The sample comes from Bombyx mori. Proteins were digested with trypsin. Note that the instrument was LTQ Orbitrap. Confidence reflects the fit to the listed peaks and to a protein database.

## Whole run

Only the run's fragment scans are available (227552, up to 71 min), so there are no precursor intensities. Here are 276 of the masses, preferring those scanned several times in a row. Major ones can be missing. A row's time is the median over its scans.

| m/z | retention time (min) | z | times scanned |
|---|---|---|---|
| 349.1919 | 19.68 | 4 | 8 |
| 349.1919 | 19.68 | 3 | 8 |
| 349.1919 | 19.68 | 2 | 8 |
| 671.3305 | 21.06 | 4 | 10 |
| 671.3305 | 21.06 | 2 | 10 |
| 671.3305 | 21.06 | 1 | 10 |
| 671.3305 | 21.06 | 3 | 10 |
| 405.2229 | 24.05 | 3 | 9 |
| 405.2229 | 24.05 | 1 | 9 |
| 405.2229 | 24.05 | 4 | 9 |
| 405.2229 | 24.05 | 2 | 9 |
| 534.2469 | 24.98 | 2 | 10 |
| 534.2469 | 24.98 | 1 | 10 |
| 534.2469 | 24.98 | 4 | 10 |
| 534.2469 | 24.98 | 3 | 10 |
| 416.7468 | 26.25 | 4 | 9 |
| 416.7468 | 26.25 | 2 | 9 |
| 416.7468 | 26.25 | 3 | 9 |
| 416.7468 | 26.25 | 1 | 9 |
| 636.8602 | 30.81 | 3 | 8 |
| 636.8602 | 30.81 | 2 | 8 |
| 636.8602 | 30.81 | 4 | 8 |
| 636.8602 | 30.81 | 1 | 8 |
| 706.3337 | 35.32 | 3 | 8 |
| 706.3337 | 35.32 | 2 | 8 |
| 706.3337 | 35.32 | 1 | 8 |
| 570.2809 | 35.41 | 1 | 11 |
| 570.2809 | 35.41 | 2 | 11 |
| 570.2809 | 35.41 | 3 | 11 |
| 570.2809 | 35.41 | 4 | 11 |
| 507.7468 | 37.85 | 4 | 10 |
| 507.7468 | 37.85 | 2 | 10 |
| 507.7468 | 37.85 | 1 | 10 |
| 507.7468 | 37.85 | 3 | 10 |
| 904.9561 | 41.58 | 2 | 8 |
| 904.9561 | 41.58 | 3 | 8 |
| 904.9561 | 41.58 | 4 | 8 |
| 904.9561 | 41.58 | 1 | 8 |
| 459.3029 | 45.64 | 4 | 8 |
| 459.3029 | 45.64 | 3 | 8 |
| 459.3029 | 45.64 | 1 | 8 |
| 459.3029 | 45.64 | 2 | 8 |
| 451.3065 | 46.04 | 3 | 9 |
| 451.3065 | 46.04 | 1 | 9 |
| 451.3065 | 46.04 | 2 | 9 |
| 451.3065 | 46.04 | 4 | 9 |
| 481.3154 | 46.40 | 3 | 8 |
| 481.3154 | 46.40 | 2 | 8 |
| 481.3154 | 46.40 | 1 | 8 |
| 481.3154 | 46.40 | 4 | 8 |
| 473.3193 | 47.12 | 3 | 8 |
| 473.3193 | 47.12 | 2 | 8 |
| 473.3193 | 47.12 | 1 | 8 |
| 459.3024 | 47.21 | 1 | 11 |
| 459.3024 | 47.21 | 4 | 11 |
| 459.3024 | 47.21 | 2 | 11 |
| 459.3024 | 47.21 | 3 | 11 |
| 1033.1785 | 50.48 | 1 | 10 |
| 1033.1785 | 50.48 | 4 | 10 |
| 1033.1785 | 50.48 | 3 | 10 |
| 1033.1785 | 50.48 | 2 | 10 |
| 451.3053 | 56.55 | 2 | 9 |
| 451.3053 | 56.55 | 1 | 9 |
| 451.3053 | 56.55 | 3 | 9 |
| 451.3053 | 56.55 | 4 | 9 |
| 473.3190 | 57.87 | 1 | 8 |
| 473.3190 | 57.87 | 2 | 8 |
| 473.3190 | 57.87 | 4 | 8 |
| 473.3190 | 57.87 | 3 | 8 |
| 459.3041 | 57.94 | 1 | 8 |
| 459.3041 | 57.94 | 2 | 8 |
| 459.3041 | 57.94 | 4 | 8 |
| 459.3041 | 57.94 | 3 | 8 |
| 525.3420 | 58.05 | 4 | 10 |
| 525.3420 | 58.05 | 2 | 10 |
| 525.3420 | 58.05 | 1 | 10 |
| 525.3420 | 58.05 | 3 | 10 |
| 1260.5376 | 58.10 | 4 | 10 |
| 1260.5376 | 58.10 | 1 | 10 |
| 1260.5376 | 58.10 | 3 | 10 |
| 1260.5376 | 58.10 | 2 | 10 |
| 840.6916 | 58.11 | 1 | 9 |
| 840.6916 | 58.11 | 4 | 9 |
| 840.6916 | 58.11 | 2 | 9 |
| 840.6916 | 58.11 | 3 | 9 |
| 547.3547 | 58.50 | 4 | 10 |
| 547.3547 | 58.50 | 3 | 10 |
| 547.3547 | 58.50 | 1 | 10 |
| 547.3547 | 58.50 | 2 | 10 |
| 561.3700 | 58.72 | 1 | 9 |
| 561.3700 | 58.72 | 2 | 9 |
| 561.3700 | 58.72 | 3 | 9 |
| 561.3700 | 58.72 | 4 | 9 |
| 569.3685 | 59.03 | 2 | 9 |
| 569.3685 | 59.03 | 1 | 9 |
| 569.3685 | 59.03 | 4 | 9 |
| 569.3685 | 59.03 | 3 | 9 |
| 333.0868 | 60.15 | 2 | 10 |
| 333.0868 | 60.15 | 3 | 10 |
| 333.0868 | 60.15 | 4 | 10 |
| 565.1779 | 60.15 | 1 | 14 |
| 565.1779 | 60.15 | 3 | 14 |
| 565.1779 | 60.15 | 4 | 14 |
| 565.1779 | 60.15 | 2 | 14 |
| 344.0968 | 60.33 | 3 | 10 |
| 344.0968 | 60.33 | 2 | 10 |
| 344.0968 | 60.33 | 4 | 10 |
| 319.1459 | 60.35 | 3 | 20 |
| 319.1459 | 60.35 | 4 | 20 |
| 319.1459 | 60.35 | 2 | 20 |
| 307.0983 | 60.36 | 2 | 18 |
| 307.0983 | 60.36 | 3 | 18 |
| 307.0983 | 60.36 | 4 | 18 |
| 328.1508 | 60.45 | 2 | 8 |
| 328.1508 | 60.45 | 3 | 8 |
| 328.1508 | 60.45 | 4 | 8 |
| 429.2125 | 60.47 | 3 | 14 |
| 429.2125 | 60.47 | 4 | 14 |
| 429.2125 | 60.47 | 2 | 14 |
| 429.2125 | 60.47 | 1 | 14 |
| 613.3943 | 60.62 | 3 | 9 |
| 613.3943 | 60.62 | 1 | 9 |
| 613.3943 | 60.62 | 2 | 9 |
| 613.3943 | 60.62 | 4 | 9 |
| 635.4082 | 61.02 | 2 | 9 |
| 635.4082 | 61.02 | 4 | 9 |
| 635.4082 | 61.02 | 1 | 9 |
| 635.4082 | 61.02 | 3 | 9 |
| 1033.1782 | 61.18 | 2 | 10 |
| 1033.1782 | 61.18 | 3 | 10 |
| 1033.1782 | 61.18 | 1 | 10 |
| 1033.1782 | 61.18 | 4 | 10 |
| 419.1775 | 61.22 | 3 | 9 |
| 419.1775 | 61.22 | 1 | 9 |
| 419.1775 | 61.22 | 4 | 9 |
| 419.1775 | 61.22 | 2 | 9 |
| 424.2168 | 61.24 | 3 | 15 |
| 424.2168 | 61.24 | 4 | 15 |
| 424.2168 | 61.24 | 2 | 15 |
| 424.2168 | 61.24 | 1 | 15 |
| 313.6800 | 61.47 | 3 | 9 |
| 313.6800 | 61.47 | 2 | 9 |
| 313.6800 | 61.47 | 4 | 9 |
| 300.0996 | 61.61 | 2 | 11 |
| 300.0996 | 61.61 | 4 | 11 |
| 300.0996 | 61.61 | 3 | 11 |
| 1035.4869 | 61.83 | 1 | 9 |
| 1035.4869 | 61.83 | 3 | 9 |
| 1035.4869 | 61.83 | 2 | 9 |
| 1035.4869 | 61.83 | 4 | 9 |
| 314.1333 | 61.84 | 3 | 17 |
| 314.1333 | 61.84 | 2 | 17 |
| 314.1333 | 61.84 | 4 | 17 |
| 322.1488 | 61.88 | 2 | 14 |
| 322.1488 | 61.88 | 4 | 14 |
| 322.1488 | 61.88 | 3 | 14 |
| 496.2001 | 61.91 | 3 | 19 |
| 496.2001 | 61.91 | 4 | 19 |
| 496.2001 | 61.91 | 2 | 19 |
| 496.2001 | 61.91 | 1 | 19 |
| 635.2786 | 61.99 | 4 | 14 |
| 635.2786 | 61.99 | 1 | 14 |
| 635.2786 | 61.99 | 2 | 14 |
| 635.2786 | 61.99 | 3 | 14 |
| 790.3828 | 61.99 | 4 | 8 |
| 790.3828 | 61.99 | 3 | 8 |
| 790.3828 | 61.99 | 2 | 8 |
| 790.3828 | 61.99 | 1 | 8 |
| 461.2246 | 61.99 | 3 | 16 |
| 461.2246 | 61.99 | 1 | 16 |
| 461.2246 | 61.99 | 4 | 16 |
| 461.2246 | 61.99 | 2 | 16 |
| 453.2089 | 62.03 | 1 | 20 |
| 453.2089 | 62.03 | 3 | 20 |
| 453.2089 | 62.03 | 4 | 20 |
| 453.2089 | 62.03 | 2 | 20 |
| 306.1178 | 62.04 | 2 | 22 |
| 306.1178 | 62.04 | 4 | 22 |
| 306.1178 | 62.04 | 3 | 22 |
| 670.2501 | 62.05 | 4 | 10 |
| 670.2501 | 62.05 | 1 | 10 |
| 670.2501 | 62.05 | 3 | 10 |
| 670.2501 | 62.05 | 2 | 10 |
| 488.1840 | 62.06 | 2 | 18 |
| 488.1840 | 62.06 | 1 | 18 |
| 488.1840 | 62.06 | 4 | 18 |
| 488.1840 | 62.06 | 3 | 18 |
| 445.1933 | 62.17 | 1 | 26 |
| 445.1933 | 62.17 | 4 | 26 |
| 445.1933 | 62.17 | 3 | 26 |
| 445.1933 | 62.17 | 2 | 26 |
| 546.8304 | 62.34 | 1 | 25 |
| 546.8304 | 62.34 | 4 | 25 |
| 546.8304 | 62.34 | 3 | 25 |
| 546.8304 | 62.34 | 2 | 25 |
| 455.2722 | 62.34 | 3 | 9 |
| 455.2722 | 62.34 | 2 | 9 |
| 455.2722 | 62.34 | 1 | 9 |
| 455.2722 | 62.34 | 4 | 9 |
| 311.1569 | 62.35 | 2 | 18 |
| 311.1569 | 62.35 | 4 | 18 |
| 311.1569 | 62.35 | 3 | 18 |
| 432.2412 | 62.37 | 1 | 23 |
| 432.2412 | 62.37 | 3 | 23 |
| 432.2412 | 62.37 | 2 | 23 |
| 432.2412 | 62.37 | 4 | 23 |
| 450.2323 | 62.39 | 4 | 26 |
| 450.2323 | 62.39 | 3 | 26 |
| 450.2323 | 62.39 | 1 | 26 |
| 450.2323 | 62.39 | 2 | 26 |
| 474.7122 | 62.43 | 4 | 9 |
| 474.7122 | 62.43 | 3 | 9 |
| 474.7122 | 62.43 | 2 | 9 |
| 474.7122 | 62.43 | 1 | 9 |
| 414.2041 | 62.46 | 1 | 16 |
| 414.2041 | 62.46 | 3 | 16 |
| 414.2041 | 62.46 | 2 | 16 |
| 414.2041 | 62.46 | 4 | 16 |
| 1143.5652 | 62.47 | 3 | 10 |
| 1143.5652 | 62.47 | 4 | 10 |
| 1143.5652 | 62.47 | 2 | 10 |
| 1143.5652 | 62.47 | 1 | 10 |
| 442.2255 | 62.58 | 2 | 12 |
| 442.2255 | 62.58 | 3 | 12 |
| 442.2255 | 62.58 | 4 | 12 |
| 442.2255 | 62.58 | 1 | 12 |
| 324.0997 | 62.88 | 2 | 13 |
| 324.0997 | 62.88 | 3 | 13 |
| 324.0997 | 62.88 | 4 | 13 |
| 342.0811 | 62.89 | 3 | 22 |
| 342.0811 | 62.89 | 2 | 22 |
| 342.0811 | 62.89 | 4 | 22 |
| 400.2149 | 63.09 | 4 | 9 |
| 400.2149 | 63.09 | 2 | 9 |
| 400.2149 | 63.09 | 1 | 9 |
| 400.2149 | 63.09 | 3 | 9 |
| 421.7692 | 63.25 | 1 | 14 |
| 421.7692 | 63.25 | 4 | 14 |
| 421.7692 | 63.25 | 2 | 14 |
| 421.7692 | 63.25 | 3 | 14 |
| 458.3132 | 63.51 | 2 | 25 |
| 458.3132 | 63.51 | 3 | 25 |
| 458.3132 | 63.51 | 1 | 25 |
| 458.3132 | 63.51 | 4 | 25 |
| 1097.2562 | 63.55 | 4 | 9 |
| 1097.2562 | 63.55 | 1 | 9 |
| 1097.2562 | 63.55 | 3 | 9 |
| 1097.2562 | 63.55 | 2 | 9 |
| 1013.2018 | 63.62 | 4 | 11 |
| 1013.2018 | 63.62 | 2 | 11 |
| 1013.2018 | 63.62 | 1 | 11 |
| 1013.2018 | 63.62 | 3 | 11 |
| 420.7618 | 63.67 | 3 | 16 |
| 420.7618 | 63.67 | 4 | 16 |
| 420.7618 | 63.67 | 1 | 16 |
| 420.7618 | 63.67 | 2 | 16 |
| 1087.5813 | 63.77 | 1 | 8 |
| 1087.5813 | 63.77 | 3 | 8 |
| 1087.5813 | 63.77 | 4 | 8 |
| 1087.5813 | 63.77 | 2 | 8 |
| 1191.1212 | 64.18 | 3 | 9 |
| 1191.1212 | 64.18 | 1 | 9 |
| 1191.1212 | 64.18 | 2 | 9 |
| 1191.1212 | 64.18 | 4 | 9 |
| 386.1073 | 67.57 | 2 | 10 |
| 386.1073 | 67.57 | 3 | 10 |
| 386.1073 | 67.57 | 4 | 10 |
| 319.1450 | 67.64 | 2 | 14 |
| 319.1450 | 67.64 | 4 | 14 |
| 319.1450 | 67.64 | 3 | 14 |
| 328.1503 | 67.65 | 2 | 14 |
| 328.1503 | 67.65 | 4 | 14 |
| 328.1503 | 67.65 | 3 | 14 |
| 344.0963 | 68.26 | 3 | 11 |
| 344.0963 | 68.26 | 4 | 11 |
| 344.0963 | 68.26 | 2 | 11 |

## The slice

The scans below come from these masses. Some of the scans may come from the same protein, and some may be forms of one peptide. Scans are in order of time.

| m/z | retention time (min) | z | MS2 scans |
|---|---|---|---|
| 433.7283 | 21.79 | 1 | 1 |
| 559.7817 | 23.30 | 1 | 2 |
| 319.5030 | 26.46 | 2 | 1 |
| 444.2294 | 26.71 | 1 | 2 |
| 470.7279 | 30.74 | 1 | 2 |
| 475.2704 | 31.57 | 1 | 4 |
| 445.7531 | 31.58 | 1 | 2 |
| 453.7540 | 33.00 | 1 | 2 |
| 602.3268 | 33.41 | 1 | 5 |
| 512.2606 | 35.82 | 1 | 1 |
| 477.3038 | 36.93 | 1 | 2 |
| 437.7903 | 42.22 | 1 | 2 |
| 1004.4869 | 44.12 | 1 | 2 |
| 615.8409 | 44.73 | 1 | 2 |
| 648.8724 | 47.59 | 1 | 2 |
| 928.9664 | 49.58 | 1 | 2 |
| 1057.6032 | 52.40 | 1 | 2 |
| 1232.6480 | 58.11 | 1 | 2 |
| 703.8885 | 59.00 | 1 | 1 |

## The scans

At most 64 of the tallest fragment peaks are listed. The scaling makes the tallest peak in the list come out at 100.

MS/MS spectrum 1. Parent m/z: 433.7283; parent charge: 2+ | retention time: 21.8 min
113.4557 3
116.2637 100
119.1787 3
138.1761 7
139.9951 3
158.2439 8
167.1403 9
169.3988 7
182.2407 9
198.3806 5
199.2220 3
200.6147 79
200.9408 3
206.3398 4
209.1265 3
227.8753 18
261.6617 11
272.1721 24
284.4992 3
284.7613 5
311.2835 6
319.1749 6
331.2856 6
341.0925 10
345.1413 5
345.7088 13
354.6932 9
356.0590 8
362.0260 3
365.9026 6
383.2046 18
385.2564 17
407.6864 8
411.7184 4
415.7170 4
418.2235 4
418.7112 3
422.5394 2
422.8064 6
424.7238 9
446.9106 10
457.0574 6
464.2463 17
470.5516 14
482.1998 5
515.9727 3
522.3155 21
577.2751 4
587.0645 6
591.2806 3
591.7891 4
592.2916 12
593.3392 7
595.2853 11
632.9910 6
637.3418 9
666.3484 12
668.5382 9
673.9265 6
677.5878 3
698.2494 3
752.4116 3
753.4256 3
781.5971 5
Labelled peaks: 272.1721 -> y2+ +PR, 385.2564 -> y3+ +L, 522.3155 -> y4+ +H, 261.6617 -> y4++, 637.3418 -> y5+ +D, 319.1749 -> y5++, 354.6932 -> y6++ +A, 383.2046 -> y7++ +G, 345.1413 -> b4+, 482.1998 -> b5+ +H, 595.2853 -> b6+ +L, 577.2751 -> b6-H2O+, 424.7238 -> precursor-H2O++
Peptide candidates:
- TGADHLPR (very strong)
Protein: Vitellogenin domain-containing protein (101743290, A0A8R2M810)

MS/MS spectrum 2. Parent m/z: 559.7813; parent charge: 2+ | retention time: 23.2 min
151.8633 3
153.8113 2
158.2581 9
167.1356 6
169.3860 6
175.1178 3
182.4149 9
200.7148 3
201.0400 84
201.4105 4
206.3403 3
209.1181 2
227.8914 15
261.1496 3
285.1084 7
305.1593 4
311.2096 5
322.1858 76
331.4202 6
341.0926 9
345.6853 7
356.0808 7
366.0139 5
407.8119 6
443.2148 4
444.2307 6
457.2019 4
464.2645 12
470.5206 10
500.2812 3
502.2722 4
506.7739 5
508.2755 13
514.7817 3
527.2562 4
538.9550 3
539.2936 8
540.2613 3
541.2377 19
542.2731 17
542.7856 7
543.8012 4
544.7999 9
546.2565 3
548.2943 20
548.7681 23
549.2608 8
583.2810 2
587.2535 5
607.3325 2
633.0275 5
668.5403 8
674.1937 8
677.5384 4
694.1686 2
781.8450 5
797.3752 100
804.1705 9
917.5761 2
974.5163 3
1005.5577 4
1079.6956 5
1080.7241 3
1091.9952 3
Labelled peaks: none
Peptide candidates: no reliable match

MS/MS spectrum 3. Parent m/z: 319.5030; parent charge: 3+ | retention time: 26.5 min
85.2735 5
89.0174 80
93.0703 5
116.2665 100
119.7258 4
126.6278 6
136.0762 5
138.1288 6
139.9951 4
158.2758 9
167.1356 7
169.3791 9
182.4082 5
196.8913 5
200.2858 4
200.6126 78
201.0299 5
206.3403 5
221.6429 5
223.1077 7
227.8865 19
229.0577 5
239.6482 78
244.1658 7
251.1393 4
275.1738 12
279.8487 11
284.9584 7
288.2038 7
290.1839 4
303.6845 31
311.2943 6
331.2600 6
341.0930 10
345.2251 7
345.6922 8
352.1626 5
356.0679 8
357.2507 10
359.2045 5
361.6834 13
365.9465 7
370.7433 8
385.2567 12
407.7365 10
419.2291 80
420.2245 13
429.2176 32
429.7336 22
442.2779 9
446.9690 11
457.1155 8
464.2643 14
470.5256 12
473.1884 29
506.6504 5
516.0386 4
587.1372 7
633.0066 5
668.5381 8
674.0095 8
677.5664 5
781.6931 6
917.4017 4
Labelled peaks: 288.2038 -> y2+ +LR, 345.2251 -> y3+ +G, 442.2779 -> y4+ +P, 221.6429 -> y4++, 429.2176 -> y7++ +DHY, 352.1626 -> b3+ +VDH, 136.0762 -> immonium Y
Peptide candidates:
- VDHYPGLR (strong)
Protein: Vitellogenin domain-containing protein (101743290, A0A8R2M810)

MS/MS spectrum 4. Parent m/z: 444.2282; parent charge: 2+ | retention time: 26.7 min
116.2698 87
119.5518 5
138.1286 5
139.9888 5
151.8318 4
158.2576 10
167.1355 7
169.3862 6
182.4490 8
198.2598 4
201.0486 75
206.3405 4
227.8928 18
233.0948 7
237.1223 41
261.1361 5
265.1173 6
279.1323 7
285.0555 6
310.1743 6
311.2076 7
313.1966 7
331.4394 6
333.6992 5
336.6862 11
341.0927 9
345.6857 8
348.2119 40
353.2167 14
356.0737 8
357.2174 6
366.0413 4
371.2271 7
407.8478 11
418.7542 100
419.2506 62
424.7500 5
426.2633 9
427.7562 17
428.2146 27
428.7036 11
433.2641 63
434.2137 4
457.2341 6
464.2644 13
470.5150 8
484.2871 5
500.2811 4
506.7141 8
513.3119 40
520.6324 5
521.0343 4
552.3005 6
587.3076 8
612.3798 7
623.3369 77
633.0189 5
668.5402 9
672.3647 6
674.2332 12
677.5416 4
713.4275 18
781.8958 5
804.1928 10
Labelled peaks: 310.1743 -> y2+ +YK, 552.3005 -> y4+ +LE, 623.3369 -> y5+ +A, 265.1173 -> b2+ +TY, 237.1223 -> a2+
Peptide candidates:
- TYALEYK (moderate)
Protein: Vitellogenin domain-containing protein (101743290, A0A8R2M810), if the peptide is right

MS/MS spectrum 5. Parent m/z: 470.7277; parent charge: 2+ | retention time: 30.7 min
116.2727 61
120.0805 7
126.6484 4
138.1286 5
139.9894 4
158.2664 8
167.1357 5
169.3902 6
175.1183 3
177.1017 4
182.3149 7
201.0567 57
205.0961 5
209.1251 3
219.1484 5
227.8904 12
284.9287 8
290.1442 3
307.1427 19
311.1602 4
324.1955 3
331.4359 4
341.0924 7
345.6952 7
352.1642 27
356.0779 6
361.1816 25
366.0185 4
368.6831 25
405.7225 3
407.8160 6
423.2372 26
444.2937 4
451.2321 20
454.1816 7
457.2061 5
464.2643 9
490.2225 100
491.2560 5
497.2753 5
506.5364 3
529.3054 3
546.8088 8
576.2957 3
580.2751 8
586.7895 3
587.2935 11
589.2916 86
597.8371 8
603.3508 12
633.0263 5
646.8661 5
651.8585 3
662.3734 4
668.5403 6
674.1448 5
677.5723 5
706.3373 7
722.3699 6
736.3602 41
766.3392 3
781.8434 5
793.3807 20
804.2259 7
Labelled peaks: 175.1183 -> y1+ +R, 290.1442 -> y2+ +D, 361.1816 -> y3+ +A, 490.2225 -> y4+ +E, 589.2916 -> y5+ +V, 736.3602 -> y6+ +F, 368.6831 -> y6++, 793.3807 -> y7+ +G, 205.0961 -> b2+ +FG, 352.1642 -> b3+ +F, 451.2321 -> b4+ +V, 580.2751 -> b5+ +E, 766.3392 -> b7+ +AD, 177.1017 -> a2+, 423.2372 -> a4+, 120.0805 -> immonium F
Peptide candidates:
- FGFVEADR (very strong)
Protein: Vitellogenin domain-containing protein (101743290, A0A8R2M810)

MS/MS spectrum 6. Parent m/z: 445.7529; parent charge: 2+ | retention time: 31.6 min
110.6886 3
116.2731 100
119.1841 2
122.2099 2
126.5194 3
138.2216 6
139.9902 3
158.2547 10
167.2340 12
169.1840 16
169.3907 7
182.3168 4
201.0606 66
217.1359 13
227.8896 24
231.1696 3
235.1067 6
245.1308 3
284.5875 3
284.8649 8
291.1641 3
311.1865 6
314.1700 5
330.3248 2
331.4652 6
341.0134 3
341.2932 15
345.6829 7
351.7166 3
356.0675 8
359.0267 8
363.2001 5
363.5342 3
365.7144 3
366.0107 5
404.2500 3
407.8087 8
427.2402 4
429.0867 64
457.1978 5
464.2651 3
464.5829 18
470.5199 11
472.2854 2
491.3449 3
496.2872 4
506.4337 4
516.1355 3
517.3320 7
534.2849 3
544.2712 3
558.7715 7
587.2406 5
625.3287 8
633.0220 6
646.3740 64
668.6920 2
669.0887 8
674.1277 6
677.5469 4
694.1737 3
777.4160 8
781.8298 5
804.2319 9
Labelled peaks: 291.1641 -> y3+ +SGK, 404.2500 -> y4+ +L, 517.3320 -> y5+ +I, 646.3740 -> y6+ +E, 777.4160 -> y7+ +M, 245.1308 -> b2+ +IM, 217.1359 -> a2+
Peptide candidates:
- IMEILSGK (very strong)
Protein: Vitellogenin domain-containing protein (101743290, A0A8R2M810)

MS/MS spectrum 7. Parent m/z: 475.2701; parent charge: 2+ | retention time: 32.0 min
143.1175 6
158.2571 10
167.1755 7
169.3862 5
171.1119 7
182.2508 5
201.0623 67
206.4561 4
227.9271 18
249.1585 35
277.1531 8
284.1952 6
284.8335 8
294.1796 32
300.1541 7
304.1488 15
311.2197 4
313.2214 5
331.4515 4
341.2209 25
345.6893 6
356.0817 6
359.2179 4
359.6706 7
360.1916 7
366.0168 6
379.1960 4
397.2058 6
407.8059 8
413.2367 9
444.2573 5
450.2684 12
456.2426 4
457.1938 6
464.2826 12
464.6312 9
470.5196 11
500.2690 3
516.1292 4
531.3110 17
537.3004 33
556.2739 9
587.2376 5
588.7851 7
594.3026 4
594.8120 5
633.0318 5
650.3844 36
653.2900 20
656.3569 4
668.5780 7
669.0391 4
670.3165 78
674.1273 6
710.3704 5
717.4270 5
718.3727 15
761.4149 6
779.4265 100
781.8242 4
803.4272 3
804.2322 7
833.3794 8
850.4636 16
Labelled peaks: 294.1796 -> y2+ +FK, 450.2684 -> y4+ +GV, 537.3004 -> y5+ +S, 650.3844 -> y6+ +L, 779.4265 -> y7+ +E, 850.4636 -> y8+ +A, 171.1119 -> b2+ +VA, 300.1541 -> b3+ +E, 413.2367 -> b4+ +L, 500.2690 -> b5+ +S, 656.3569 -> b7+ +GV, 803.4272 -> b8+ +F, 277.1531 -> y2-NH3+, 761.4149 -> y7-H2O+, 143.1175 -> a2+
Peptide candidates:
- VAELSGVFK (very strong)
Protein: Vitellogenin domain-containing protein (101743290, A0A8R2M810)

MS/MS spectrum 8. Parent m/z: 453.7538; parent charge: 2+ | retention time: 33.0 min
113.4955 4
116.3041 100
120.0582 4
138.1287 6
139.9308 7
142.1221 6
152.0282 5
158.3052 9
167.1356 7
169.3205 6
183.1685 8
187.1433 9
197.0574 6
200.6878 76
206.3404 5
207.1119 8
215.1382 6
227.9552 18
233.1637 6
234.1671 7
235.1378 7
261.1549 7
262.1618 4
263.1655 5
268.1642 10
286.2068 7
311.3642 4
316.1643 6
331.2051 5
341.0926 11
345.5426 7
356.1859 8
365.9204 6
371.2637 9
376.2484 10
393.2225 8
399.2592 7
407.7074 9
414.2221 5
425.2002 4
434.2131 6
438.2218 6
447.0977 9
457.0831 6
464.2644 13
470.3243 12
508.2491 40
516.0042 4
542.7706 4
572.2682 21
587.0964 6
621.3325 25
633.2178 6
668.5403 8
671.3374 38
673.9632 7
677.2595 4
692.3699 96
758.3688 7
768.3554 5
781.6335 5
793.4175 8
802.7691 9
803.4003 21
Labelled peaks: 393.2225 -> y3+ +AFR, 508.2491 -> y4+ +D, 621.3325 -> y5+ +I, 692.3699 -> y6+ +A, 793.4175 -> y7+ +T, 215.1382 -> b2+ +LT, 399.2592 -> b4+ +AI, 268.1642 -> b3-H2O+, 187.1433 -> a2+, 371.2637 -> a4+
Peptide candidates:
- LTAIDAFR (very strong)
Protein: Vitellogenin domain-containing protein (101743290, A0A8R2M810)

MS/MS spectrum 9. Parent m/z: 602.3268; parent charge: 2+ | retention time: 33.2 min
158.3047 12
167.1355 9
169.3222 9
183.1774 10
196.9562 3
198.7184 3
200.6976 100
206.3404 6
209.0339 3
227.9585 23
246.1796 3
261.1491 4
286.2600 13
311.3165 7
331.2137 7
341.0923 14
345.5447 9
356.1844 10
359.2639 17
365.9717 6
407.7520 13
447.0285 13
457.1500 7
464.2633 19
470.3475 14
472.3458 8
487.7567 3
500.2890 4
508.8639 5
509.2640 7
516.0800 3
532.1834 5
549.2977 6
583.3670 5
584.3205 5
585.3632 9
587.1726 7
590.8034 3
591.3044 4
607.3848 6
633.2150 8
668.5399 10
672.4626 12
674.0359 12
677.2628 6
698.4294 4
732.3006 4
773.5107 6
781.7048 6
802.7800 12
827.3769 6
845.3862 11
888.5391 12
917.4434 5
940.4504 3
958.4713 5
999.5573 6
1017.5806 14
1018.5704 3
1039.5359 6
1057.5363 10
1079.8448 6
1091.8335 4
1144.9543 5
Labelled peaks: 246.1796 -> y2+ +VK, 359.2639 -> y3+ +L, 472.3458 -> y4+ +I, 672.4626 -> y6+ +SL, 773.5107 -> y7+ +T, 888.5391 -> y8+ +D, 1017.5806 -> y9+ +E, 532.1834 -> b5+, 732.3006 -> b7+ +SL, 845.3862 -> b8+ +I, 958.4713 -> b9+ +L, 1057.5363 -> b10+ +V, 999.5573 -> y9-H2O+, 500.2890 -> y9-H2O++, 827.3769 -> b8-H2O+, 940.4504 -> b9-H2O+, 1039.5359 -> b10-H2O+
Peptide candidates:
- GQ[Deamidated]EDTSLILVK (very strong)
Protein: Vitellogenin domain-containing protein (101743290, A0A8R2M810)

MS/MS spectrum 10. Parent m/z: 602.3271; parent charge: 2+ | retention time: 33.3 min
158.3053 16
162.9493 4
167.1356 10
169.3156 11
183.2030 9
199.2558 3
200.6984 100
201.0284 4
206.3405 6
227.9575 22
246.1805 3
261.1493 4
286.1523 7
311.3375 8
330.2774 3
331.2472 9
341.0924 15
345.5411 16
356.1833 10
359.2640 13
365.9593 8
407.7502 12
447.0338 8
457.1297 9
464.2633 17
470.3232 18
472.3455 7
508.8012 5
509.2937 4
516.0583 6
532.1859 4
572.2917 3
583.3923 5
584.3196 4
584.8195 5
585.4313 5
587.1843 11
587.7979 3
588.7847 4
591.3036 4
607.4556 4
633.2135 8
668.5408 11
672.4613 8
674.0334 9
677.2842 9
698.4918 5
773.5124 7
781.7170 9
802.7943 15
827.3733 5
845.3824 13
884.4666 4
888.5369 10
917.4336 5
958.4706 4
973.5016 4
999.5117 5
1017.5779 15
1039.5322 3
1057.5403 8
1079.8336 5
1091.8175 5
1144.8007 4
Same precursor as scan 9 and at about the same time. Recurring here: scan 9's b10+, y2+, y3+, y4+, y6+, y7+, y8+ and y9+.
Labelled peaks: 246.1805 -> y2+ +VK, 359.2640 -> y3+ +L, 472.3455 -> y4+ +I, 585.4313 -> y5+ +L, 672.4613 -> y6+ +S, 773.5124 -> y7+ +T, 888.5369 -> y8+ +D, 1017.5779 -> y9+ +E, 509.2937 -> y9++, 532.1859 -> b5+, 845.3824 -> b8+ +SLI, 958.4706 -> b9+ +L, 1057.5403 -> b10+ +V, 827.3733 -> b8-H2O+, 1039.5322 -> b10-H2O+
Peptide candidates:
- GQ[Deamidated]EDTSLILVK (very strong)
Protein: Vitellogenin domain-containing protein (101743290, A0A8R2M810)

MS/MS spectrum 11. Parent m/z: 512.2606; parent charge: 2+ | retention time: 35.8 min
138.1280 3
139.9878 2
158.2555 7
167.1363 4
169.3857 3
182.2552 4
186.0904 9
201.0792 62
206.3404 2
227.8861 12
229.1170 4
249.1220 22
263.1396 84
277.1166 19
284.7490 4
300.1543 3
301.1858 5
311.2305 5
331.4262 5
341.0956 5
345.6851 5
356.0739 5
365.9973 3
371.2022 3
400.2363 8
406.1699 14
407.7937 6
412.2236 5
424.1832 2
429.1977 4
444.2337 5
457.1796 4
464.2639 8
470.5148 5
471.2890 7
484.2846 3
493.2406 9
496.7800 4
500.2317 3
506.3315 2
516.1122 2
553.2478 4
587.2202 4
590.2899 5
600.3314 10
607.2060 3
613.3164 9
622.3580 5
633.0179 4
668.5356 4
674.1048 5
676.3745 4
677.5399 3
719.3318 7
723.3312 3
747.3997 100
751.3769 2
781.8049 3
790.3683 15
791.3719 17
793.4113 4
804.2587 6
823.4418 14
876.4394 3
Labelled peaks: 301.1858 -> y3+ +GPK, 471.2890 -> y5+ +GI, 600.3314 -> y6+ +E, 747.3997 -> y7+ +F, 876.4394 -> y8+ +Q[Deamidated], 277.1166 -> b2+ +FQ[Deamidated], 424.1832 -> b3+ +F, 723.3312 -> b6+ +EGI, 406.1699 -> b3-H2O+, 249.1220 -> a2+, 300.1543 -> EGI internal
Peptide candidates:
- FQ[Deamidated]FEGIGPK (very strong)
Protein: Vitellogenin domain-containing protein (101743290, A0A8R2M810)

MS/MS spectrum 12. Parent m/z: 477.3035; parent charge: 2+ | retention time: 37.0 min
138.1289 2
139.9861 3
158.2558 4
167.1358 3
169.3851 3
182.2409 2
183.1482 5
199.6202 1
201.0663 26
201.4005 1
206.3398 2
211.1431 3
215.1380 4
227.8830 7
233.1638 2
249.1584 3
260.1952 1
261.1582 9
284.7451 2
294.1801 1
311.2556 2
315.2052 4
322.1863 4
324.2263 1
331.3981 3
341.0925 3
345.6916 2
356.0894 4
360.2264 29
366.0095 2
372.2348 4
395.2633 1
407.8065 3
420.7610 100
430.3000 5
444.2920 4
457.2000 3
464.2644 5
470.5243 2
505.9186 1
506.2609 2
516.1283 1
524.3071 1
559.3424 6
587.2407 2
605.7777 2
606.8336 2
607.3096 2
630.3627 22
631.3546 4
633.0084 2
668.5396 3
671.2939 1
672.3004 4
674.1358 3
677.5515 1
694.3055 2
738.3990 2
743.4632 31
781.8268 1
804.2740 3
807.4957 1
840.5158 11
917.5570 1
Labelled peaks: 260.1952 -> y2+ +IK, 430.3000 -> y4+ +LG, 559.3424 -> y5+ +E, 743.4632 -> y7+ +LA, 372.2348 -> y7++, 840.5158 -> y8+ +P, 420.7610 -> y8++, 211.1431 -> b2+ +LP, 324.2263 -> b3+ +L, 395.2633 -> b4+ +A, 524.3071 -> b5+ +E, 807.4957 -> b8+ +LGI, 183.1482 -> a2+
Peptide candidates:
- LPLAELGIK (very strong)
Protein: Vitellogenin domain-containing protein (101743290, A0A8R2M810)

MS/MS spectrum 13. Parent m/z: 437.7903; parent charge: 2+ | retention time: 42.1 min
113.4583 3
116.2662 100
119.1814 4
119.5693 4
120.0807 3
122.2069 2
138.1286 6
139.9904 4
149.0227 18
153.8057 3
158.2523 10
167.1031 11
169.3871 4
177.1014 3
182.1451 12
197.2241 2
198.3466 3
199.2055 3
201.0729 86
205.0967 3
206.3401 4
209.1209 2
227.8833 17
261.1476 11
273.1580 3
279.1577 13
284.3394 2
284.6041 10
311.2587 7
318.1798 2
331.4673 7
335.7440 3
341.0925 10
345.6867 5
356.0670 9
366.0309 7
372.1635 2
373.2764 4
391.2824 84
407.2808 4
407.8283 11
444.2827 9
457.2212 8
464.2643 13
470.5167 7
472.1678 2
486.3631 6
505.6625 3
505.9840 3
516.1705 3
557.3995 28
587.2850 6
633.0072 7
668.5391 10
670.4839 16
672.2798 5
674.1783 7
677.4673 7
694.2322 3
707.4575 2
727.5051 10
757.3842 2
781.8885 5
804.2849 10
Labelled peaks: 373.2764 -> y3+ +LLK, 486.3631 -> y4+ +I, 557.3995 -> y5+ +A, 670.4839 -> y6+ +I, 335.7440 -> y6++, 727.5051 -> y7+ +G, 205.0967 -> b2+ +FG, 318.1798 -> b3+ +I, 177.1014 -> a2+, 120.0807 -> immonium F
Peptide candidates:
- FGIAILLK (strong)
Protein: Vitellogenin domain-containing protein (101743290, A0A8R2M810)

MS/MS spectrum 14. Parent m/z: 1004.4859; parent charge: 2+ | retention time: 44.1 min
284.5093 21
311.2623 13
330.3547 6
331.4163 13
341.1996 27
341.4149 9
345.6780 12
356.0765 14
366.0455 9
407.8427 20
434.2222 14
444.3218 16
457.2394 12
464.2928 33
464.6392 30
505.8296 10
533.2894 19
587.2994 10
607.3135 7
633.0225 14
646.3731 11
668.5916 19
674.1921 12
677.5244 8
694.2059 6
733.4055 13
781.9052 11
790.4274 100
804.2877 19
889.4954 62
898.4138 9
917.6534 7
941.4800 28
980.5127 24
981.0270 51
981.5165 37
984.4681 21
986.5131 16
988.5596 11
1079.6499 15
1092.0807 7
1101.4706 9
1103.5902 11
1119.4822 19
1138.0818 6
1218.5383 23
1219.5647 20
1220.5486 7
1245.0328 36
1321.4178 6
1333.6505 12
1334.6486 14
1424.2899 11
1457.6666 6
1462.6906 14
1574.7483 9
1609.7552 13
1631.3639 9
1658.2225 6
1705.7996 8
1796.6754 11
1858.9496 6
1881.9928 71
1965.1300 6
Labelled peaks: 434.2222 -> y4+, 533.2894 -> y5+ +V, 646.3731 -> y6+ +I, 733.4055 -> y7+ +S, 790.4274 -> y8+ +G, 889.4954 -> y9+ +V, 988.5596 -> y10+ +V, 1103.5902 -> y11+ +D, 1333.6505 -> y13+ +DD, 1462.6906 -> y14+ +Q[Deamidated], 1609.7552 -> y15+ +F, 898.4138 -> y17++ +GE, 1119.4822 -> b10+, 1218.5383 -> b11+ +V, 1574.7483 -> b15+, 1101.4706 -> b10-H2O+, 1457.6666 -> b14-H2O+, 1334.6486 -> y13+ isotope
Peptide candidates:
- VIGEFQ[Deamidated]DDDVVGSIVTDAK (very strong)
Protein: Vitellogenin domain-containing protein (101743290, A0A8R2M810)

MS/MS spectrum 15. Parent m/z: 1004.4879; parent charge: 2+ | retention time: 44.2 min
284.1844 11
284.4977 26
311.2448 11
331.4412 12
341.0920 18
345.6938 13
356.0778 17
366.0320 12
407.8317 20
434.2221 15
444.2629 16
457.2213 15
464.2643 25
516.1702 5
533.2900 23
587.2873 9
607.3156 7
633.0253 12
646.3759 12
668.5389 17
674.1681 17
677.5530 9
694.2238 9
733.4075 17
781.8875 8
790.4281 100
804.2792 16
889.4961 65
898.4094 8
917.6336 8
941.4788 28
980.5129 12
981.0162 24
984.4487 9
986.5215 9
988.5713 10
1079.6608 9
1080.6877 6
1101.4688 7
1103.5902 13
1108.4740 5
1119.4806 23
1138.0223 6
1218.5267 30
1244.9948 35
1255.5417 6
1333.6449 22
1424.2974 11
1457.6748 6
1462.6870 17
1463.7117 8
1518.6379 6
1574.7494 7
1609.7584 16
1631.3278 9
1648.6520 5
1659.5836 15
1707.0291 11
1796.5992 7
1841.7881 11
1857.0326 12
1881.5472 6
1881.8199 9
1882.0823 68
Same precursor as scan 14 and at about the same time. The peaks in common include that scan's y8+, y9+, y10+, y11+, y13+, y14+, y15+ and y17++.
Labelled peaks: 434.2221 -> y4+, 533.2900 -> y5+ +V, 646.3759 -> y6+ +I, 733.4075 -> y7+ +S, 790.4281 -> y8+ +G, 889.4961 -> y9+ +V, 988.5713 -> y10+ +V, 1103.5902 -> y11+ +D, 1333.6449 -> y13+ +DD, 1462.6870 -> y14+ +Q[Deamidated], 1609.7584 -> y15+ +F, 898.4094 -> y17++ +GE, 1119.4806 -> b10+, 1574.7494 -> b15+, 1101.4688 -> b10-H2O+, 1457.6748 -> b14-H2O+
Peptide candidates:
- VIGEFQ[Deamidated]DDDVVGSIVTDAK (very strong)
Protein: Vitellogenin domain-containing protein (101743290, A0A8R2M810)

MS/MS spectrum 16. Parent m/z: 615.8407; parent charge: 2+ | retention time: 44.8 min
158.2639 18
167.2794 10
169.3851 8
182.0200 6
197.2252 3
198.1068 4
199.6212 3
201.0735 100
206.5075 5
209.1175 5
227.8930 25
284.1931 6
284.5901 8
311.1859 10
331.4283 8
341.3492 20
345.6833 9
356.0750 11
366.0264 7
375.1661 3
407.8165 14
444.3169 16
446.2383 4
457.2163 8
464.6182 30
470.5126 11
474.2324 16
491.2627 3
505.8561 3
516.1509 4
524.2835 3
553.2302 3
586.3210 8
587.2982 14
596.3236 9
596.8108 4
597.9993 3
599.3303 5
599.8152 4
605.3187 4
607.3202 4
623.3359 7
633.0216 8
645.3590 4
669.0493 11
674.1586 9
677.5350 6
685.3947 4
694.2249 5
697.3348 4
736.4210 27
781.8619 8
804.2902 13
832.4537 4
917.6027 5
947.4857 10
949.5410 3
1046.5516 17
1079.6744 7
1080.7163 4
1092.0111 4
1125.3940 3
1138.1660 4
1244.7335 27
Labelled peaks: 586.3210 -> y4+, 685.3947 -> y5+ +V, 832.4537 -> y6+ +F, 947.4857 -> y7+ +D, 1046.5516 -> y8+ +V, 284.1931 -> b3+ +AIV, 645.3590 -> b6+ +DFV, 607.3202 -> precursor-NH3++
Peptide candidates:
- AIVDFVYLYK (strong)
Protein: Vitellogenin domain-containing protein (101743290, A0A8R2M810)

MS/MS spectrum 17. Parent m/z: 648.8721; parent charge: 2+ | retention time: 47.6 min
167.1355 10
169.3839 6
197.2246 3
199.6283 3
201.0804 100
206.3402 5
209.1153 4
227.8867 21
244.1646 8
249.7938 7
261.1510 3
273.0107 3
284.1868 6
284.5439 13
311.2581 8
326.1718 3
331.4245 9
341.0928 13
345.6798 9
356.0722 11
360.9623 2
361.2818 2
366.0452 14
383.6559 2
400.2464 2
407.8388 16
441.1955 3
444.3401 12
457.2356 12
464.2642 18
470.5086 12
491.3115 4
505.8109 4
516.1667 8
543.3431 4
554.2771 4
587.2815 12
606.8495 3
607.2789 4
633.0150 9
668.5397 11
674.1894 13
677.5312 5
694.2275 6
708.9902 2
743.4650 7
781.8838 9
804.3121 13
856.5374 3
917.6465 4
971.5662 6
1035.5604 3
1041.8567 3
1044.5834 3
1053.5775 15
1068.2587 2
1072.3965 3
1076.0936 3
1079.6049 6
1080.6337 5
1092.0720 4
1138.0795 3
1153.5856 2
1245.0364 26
Labelled peaks: 244.1646 -> y2+ +PK, 543.3431 -> y5+ +SLV, 743.4650 -> y7+ +SL, 856.5374 -> y8+ +L, 971.5662 -> y9+ +D, 326.1718 -> b3+ +N[Deamidated]PL, 441.1955 -> b4+ +D, 554.2771 -> b5+ +L, 1053.5775 -> b10+, 1035.5604 -> b10-H2O+
Peptide candidates:
- N[Deamidated]PLDLSLSLVPK (weak)
Protein: Vitellogenin domain-containing protein (101743290, A0A8R2M810), if the peptide is right

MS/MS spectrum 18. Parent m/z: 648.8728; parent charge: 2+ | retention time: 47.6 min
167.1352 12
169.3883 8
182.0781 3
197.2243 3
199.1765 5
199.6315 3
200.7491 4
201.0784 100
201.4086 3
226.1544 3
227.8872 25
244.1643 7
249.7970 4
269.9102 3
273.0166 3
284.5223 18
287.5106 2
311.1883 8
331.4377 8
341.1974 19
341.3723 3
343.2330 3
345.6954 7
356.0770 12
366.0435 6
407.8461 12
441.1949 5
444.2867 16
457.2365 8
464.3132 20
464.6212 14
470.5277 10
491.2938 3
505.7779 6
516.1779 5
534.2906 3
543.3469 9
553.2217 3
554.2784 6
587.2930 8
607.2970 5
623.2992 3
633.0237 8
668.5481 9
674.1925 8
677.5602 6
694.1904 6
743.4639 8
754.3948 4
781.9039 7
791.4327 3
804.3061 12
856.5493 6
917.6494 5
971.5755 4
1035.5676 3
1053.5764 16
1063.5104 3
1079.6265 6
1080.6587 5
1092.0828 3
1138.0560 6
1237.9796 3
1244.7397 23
Labelled peaks: 244.1643 -> y2+ +PK, 343.2330 -> y3+ +V, 543.3469 -> y5+ +SL, 743.4639 -> y7+ +SL, 856.5493 -> y8+ +L, 971.5755 -> y9+ +D, 441.1949 -> b4+, 554.2784 -> b5+ +L, 754.3948 -> b7+ +SL, 1053.5764 -> b10+ +SLV, 226.1544 -> y2-H2O+, 623.2992 -> b6-H2O+, 1035.5676 -> b10-H2O+
Peptide candidates:
- N[Deamidated]PLDLSLSLVPK (strong)
Protein: Vitellogenin domain-containing protein (101743290, A0A8R2M810)

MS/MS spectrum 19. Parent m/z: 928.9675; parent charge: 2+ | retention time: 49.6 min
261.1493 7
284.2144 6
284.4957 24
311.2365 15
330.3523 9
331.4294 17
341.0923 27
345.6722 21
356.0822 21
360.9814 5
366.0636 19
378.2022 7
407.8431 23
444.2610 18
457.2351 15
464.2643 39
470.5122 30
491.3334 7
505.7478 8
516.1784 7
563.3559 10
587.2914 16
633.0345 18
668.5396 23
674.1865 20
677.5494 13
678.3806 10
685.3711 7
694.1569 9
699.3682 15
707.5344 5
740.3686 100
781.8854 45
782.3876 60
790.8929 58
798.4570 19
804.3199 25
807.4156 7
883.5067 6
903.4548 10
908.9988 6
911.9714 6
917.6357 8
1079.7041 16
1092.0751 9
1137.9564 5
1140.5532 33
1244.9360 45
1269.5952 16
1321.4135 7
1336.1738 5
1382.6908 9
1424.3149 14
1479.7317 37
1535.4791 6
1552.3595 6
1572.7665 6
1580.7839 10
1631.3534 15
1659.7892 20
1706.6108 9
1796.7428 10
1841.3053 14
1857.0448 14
Labelled peaks: 563.3559 -> y5+, 678.3806 -> y6+ +N[Deamidated], 807.4156 -> y7+ +E, 1140.5532 -> y10+ +GFE, 1269.5952 -> y11+ +E, 1382.6908 -> y12+ +L, 1479.7317 -> y13+ +P, 740.3686 -> y13++, 1580.7839 -> y14+ +T, 790.8929 -> y14++, 378.2022 -> b3+ +LYT, 781.8854 -> y14-H2O++, 782.3876 -> y14-NH3++, 699.3682 -> b6-H2O+, 903.4548 -> b8-H2O+
Peptide candidates:
- LYTPLEGFEEN[Deamidated]GLVFK (very strong)
Protein: Vitellogenin domain-containing protein (101743290, A0A8R2M810)

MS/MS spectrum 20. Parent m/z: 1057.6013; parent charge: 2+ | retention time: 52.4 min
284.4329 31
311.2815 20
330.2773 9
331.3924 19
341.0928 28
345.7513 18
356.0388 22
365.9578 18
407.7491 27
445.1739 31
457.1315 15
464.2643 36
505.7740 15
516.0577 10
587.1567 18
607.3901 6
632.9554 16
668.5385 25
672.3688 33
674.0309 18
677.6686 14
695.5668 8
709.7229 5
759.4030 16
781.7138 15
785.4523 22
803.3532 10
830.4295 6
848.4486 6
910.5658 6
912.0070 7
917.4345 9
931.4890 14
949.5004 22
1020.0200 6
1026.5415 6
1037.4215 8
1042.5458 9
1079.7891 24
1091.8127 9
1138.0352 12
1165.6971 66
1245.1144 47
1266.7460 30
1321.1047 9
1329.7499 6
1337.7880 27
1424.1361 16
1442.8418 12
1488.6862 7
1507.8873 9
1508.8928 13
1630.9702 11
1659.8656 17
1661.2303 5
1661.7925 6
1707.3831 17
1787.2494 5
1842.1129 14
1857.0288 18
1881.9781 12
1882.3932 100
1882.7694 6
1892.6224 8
Labelled peaks: 672.3688 -> y6+, 785.4523 -> y7+ +L, 1165.6971 -> y11+, 1266.7460 -> y12+ +T, 1337.7880 -> y13+ +A, 1507.8873 -> y15+ +GI, 848.4486 -> b9+, 949.5004 -> b10+ +T, 1329.7499 -> b14+, 1442.8418 -> b15+ +L, 759.4030 -> b8-H2O+, 931.4890 -> b10-H2O+, 1508.8928 -> y15+ isotope
Peptide candidates:
- SYVASVGIATPLAVLPALESR (strong)
Protein: Vitellogenin domain-containing protein (101743290, A0A8R2M810)

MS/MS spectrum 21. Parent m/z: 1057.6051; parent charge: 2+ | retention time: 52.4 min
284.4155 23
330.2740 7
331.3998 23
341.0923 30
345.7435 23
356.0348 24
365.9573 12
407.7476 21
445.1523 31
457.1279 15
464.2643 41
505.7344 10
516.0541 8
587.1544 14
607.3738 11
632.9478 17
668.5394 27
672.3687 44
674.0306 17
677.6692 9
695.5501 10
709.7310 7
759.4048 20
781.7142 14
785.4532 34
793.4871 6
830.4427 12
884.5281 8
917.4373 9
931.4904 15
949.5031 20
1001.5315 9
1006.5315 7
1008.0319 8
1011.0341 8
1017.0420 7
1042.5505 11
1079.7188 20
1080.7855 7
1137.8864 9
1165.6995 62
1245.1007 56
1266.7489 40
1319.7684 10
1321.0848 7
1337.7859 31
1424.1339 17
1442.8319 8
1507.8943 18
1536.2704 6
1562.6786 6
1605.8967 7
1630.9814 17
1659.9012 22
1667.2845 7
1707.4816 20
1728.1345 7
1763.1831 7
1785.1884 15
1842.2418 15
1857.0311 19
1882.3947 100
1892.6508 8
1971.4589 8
Same precursor as scan 20 and at about the same time. The peaks in common include that scan's b10+, b15+, y6+, y7+, y11+, y12+, y13+ and y15+.
Labelled peaks: 672.3687 -> y6+, 785.4532 -> y7+ +L, 884.5281 -> y8+ +V, 1165.6995 -> y11+ +PLA, 1266.7489 -> y12+ +T, 1337.7859 -> y13+ +A, 1507.8943 -> y15+ +GI, 949.5031 -> b10+, 1442.8319 -> b15+, 1319.7684 -> y13-H2O+, 759.4048 -> b8-H2O+, 830.4427 -> b9-H2O+, 931.4904 -> b10-H2O+
Peptide candidates:
- SYVASVGIATPLAVLPALESR (strong)
Protein: Vitellogenin domain-containing protein (101743290, A0A8R2M810)

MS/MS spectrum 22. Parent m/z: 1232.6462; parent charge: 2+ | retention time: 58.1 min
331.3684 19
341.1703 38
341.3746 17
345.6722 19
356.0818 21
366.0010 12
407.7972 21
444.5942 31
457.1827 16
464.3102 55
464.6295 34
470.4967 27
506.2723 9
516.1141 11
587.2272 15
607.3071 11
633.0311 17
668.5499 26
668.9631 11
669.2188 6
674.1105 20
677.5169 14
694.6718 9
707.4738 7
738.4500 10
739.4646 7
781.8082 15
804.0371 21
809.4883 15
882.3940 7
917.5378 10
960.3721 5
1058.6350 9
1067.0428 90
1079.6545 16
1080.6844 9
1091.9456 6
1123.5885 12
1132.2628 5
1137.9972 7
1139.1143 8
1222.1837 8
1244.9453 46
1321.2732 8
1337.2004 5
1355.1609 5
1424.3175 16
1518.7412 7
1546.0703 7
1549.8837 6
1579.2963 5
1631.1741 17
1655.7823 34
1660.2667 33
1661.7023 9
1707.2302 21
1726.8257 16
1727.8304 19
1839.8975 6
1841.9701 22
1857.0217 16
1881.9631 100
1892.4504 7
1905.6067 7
Labelled peaks: 882.3940 -> y8+, 1655.7823 -> y15+, 1726.8257 -> y16+ +A, 1839.8975 -> y17+ +L, 1067.0428 -> y20++ +PPV, 1123.5885 -> y21++ +L, 738.4500 -> b7+, 809.4883 -> b8+ +A, 1727.8304 -> y16+ isotope
Peptide candidates:
- FALPPVLAPSELSFLYGEAQ[Deamidated]TGR (moderate)
Protein: Vitellogenin domain-containing protein (101743290, A0A8R2M810), if the peptide is right

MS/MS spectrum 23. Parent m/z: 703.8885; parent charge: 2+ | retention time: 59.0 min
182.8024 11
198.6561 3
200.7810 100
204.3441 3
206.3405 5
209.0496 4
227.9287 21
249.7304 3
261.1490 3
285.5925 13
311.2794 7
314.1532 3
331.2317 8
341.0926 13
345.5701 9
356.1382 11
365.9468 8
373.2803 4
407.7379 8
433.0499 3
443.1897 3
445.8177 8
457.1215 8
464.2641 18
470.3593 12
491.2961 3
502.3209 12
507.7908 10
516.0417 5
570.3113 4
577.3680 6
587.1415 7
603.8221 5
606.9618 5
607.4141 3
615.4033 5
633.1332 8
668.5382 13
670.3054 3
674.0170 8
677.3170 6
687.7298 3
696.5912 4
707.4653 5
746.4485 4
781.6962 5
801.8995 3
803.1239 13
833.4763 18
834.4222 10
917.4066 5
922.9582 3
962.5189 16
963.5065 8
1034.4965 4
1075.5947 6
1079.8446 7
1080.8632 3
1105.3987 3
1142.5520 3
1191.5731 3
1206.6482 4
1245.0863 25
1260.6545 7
Labelled peaks: 373.2803 -> y3+ +LIK, 502.3209 -> y4+ +E, 615.4033 -> y5+ +L, 746.4485 -> y6+ +M, 833.4763 -> y7+ +S, 962.5189 -> y8+ +E, 1075.5947 -> y9+ +L, 1206.6482 -> y10+ +M, 603.8221 -> y10++, 1034.4965 -> b9+, 1260.6545 -> b11+ +LI, 314.1532 -> b3-H2O+
Peptide candidates:
- LSMLESMLELIK (strong)
Protein: Vitellogenin domain-containing protein (101743290, A0A8R2M810)

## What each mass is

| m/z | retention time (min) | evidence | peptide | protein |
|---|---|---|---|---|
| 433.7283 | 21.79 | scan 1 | TGADHLPR | Vitellogenin domain-containing protein (A0A8R2M810) |
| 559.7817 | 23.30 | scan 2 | unknown | - |
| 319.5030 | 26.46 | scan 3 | VDHYPGLR | Vitellogenin domain-containing protein (A0A8R2M810) |
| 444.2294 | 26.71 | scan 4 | TYALEYK (uncertain) | Vitellogenin domain-containing protein (A0A8R2M810), if the peptide is right |
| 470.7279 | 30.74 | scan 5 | FGFVEADR | Vitellogenin domain-containing protein (A0A8R2M810) |
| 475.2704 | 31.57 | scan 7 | VAELSGVFK | Vitellogenin domain-containing protein (A0A8R2M810) |
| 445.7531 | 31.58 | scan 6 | IMEILSGK | Vitellogenin domain-containing protein (A0A8R2M810) |
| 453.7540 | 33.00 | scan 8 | LTAIDAFR | Vitellogenin domain-containing protein (A0A8R2M810) |
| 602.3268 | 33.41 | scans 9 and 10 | GQ[Deamidated]EDTSLILVK | Vitellogenin domain-containing protein (A0A8R2M810) |
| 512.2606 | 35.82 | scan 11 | FQ[Deamidated]FEGIGPK | Vitellogenin domain-containing protein (A0A8R2M810) |
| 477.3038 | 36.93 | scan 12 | LPLAELGIK | Vitellogenin domain-containing protein (A0A8R2M810) |
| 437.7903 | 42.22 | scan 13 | FGIAILLK | Vitellogenin domain-containing protein (A0A8R2M810) |
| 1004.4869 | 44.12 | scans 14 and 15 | VIGEFQ[Deamidated]DDDVVGSIVTDAK | Vitellogenin domain-containing protein (A0A8R2M810) |
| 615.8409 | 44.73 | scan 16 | AIVDFVYLYK | Vitellogenin domain-containing protein (A0A8R2M810) |
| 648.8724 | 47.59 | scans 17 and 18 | N[Deamidated]PLDLSLSLVPK | Vitellogenin domain-containing protein (A0A8R2M810) |
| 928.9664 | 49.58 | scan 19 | LYTPLEGFEEN[Deamidated]GLVFK | Vitellogenin domain-containing protein (A0A8R2M810) |
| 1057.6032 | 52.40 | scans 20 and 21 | SYVASVGIATPLAVLPALESR | Vitellogenin domain-containing protein (A0A8R2M810) |
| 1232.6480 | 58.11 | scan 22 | FALPPVLAPSELSFLYGEAQ[Deamidated]TGR (uncertain) | Vitellogenin domain-containing protein (A0A8R2M810), if the peptide is right |
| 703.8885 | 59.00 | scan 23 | LSMLESMLELIK | Vitellogenin domain-containing protein (A0A8R2M810) |

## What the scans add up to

- Scans 1, 3, 5, 6, 7, 8, 9, 10, 11, 12, 13, 14, 15, 16, 18, 19, 20, 21 and 23: 16 peptides of Vitellogenin domain-containing protein (101743290, A0A8R2M810). These scans cover residues 182-192, 431-442, 543-550, 765-773, 803-810, 1125-1133, 1282-1290, 1772-1779, 1854-1879, 1899-1906, 2062-2082, 2248-2266, 2278-2289, 2355-2362 and 2445-2452 of its 4169 residues. Scans 4, 17 and 22 may belong here too.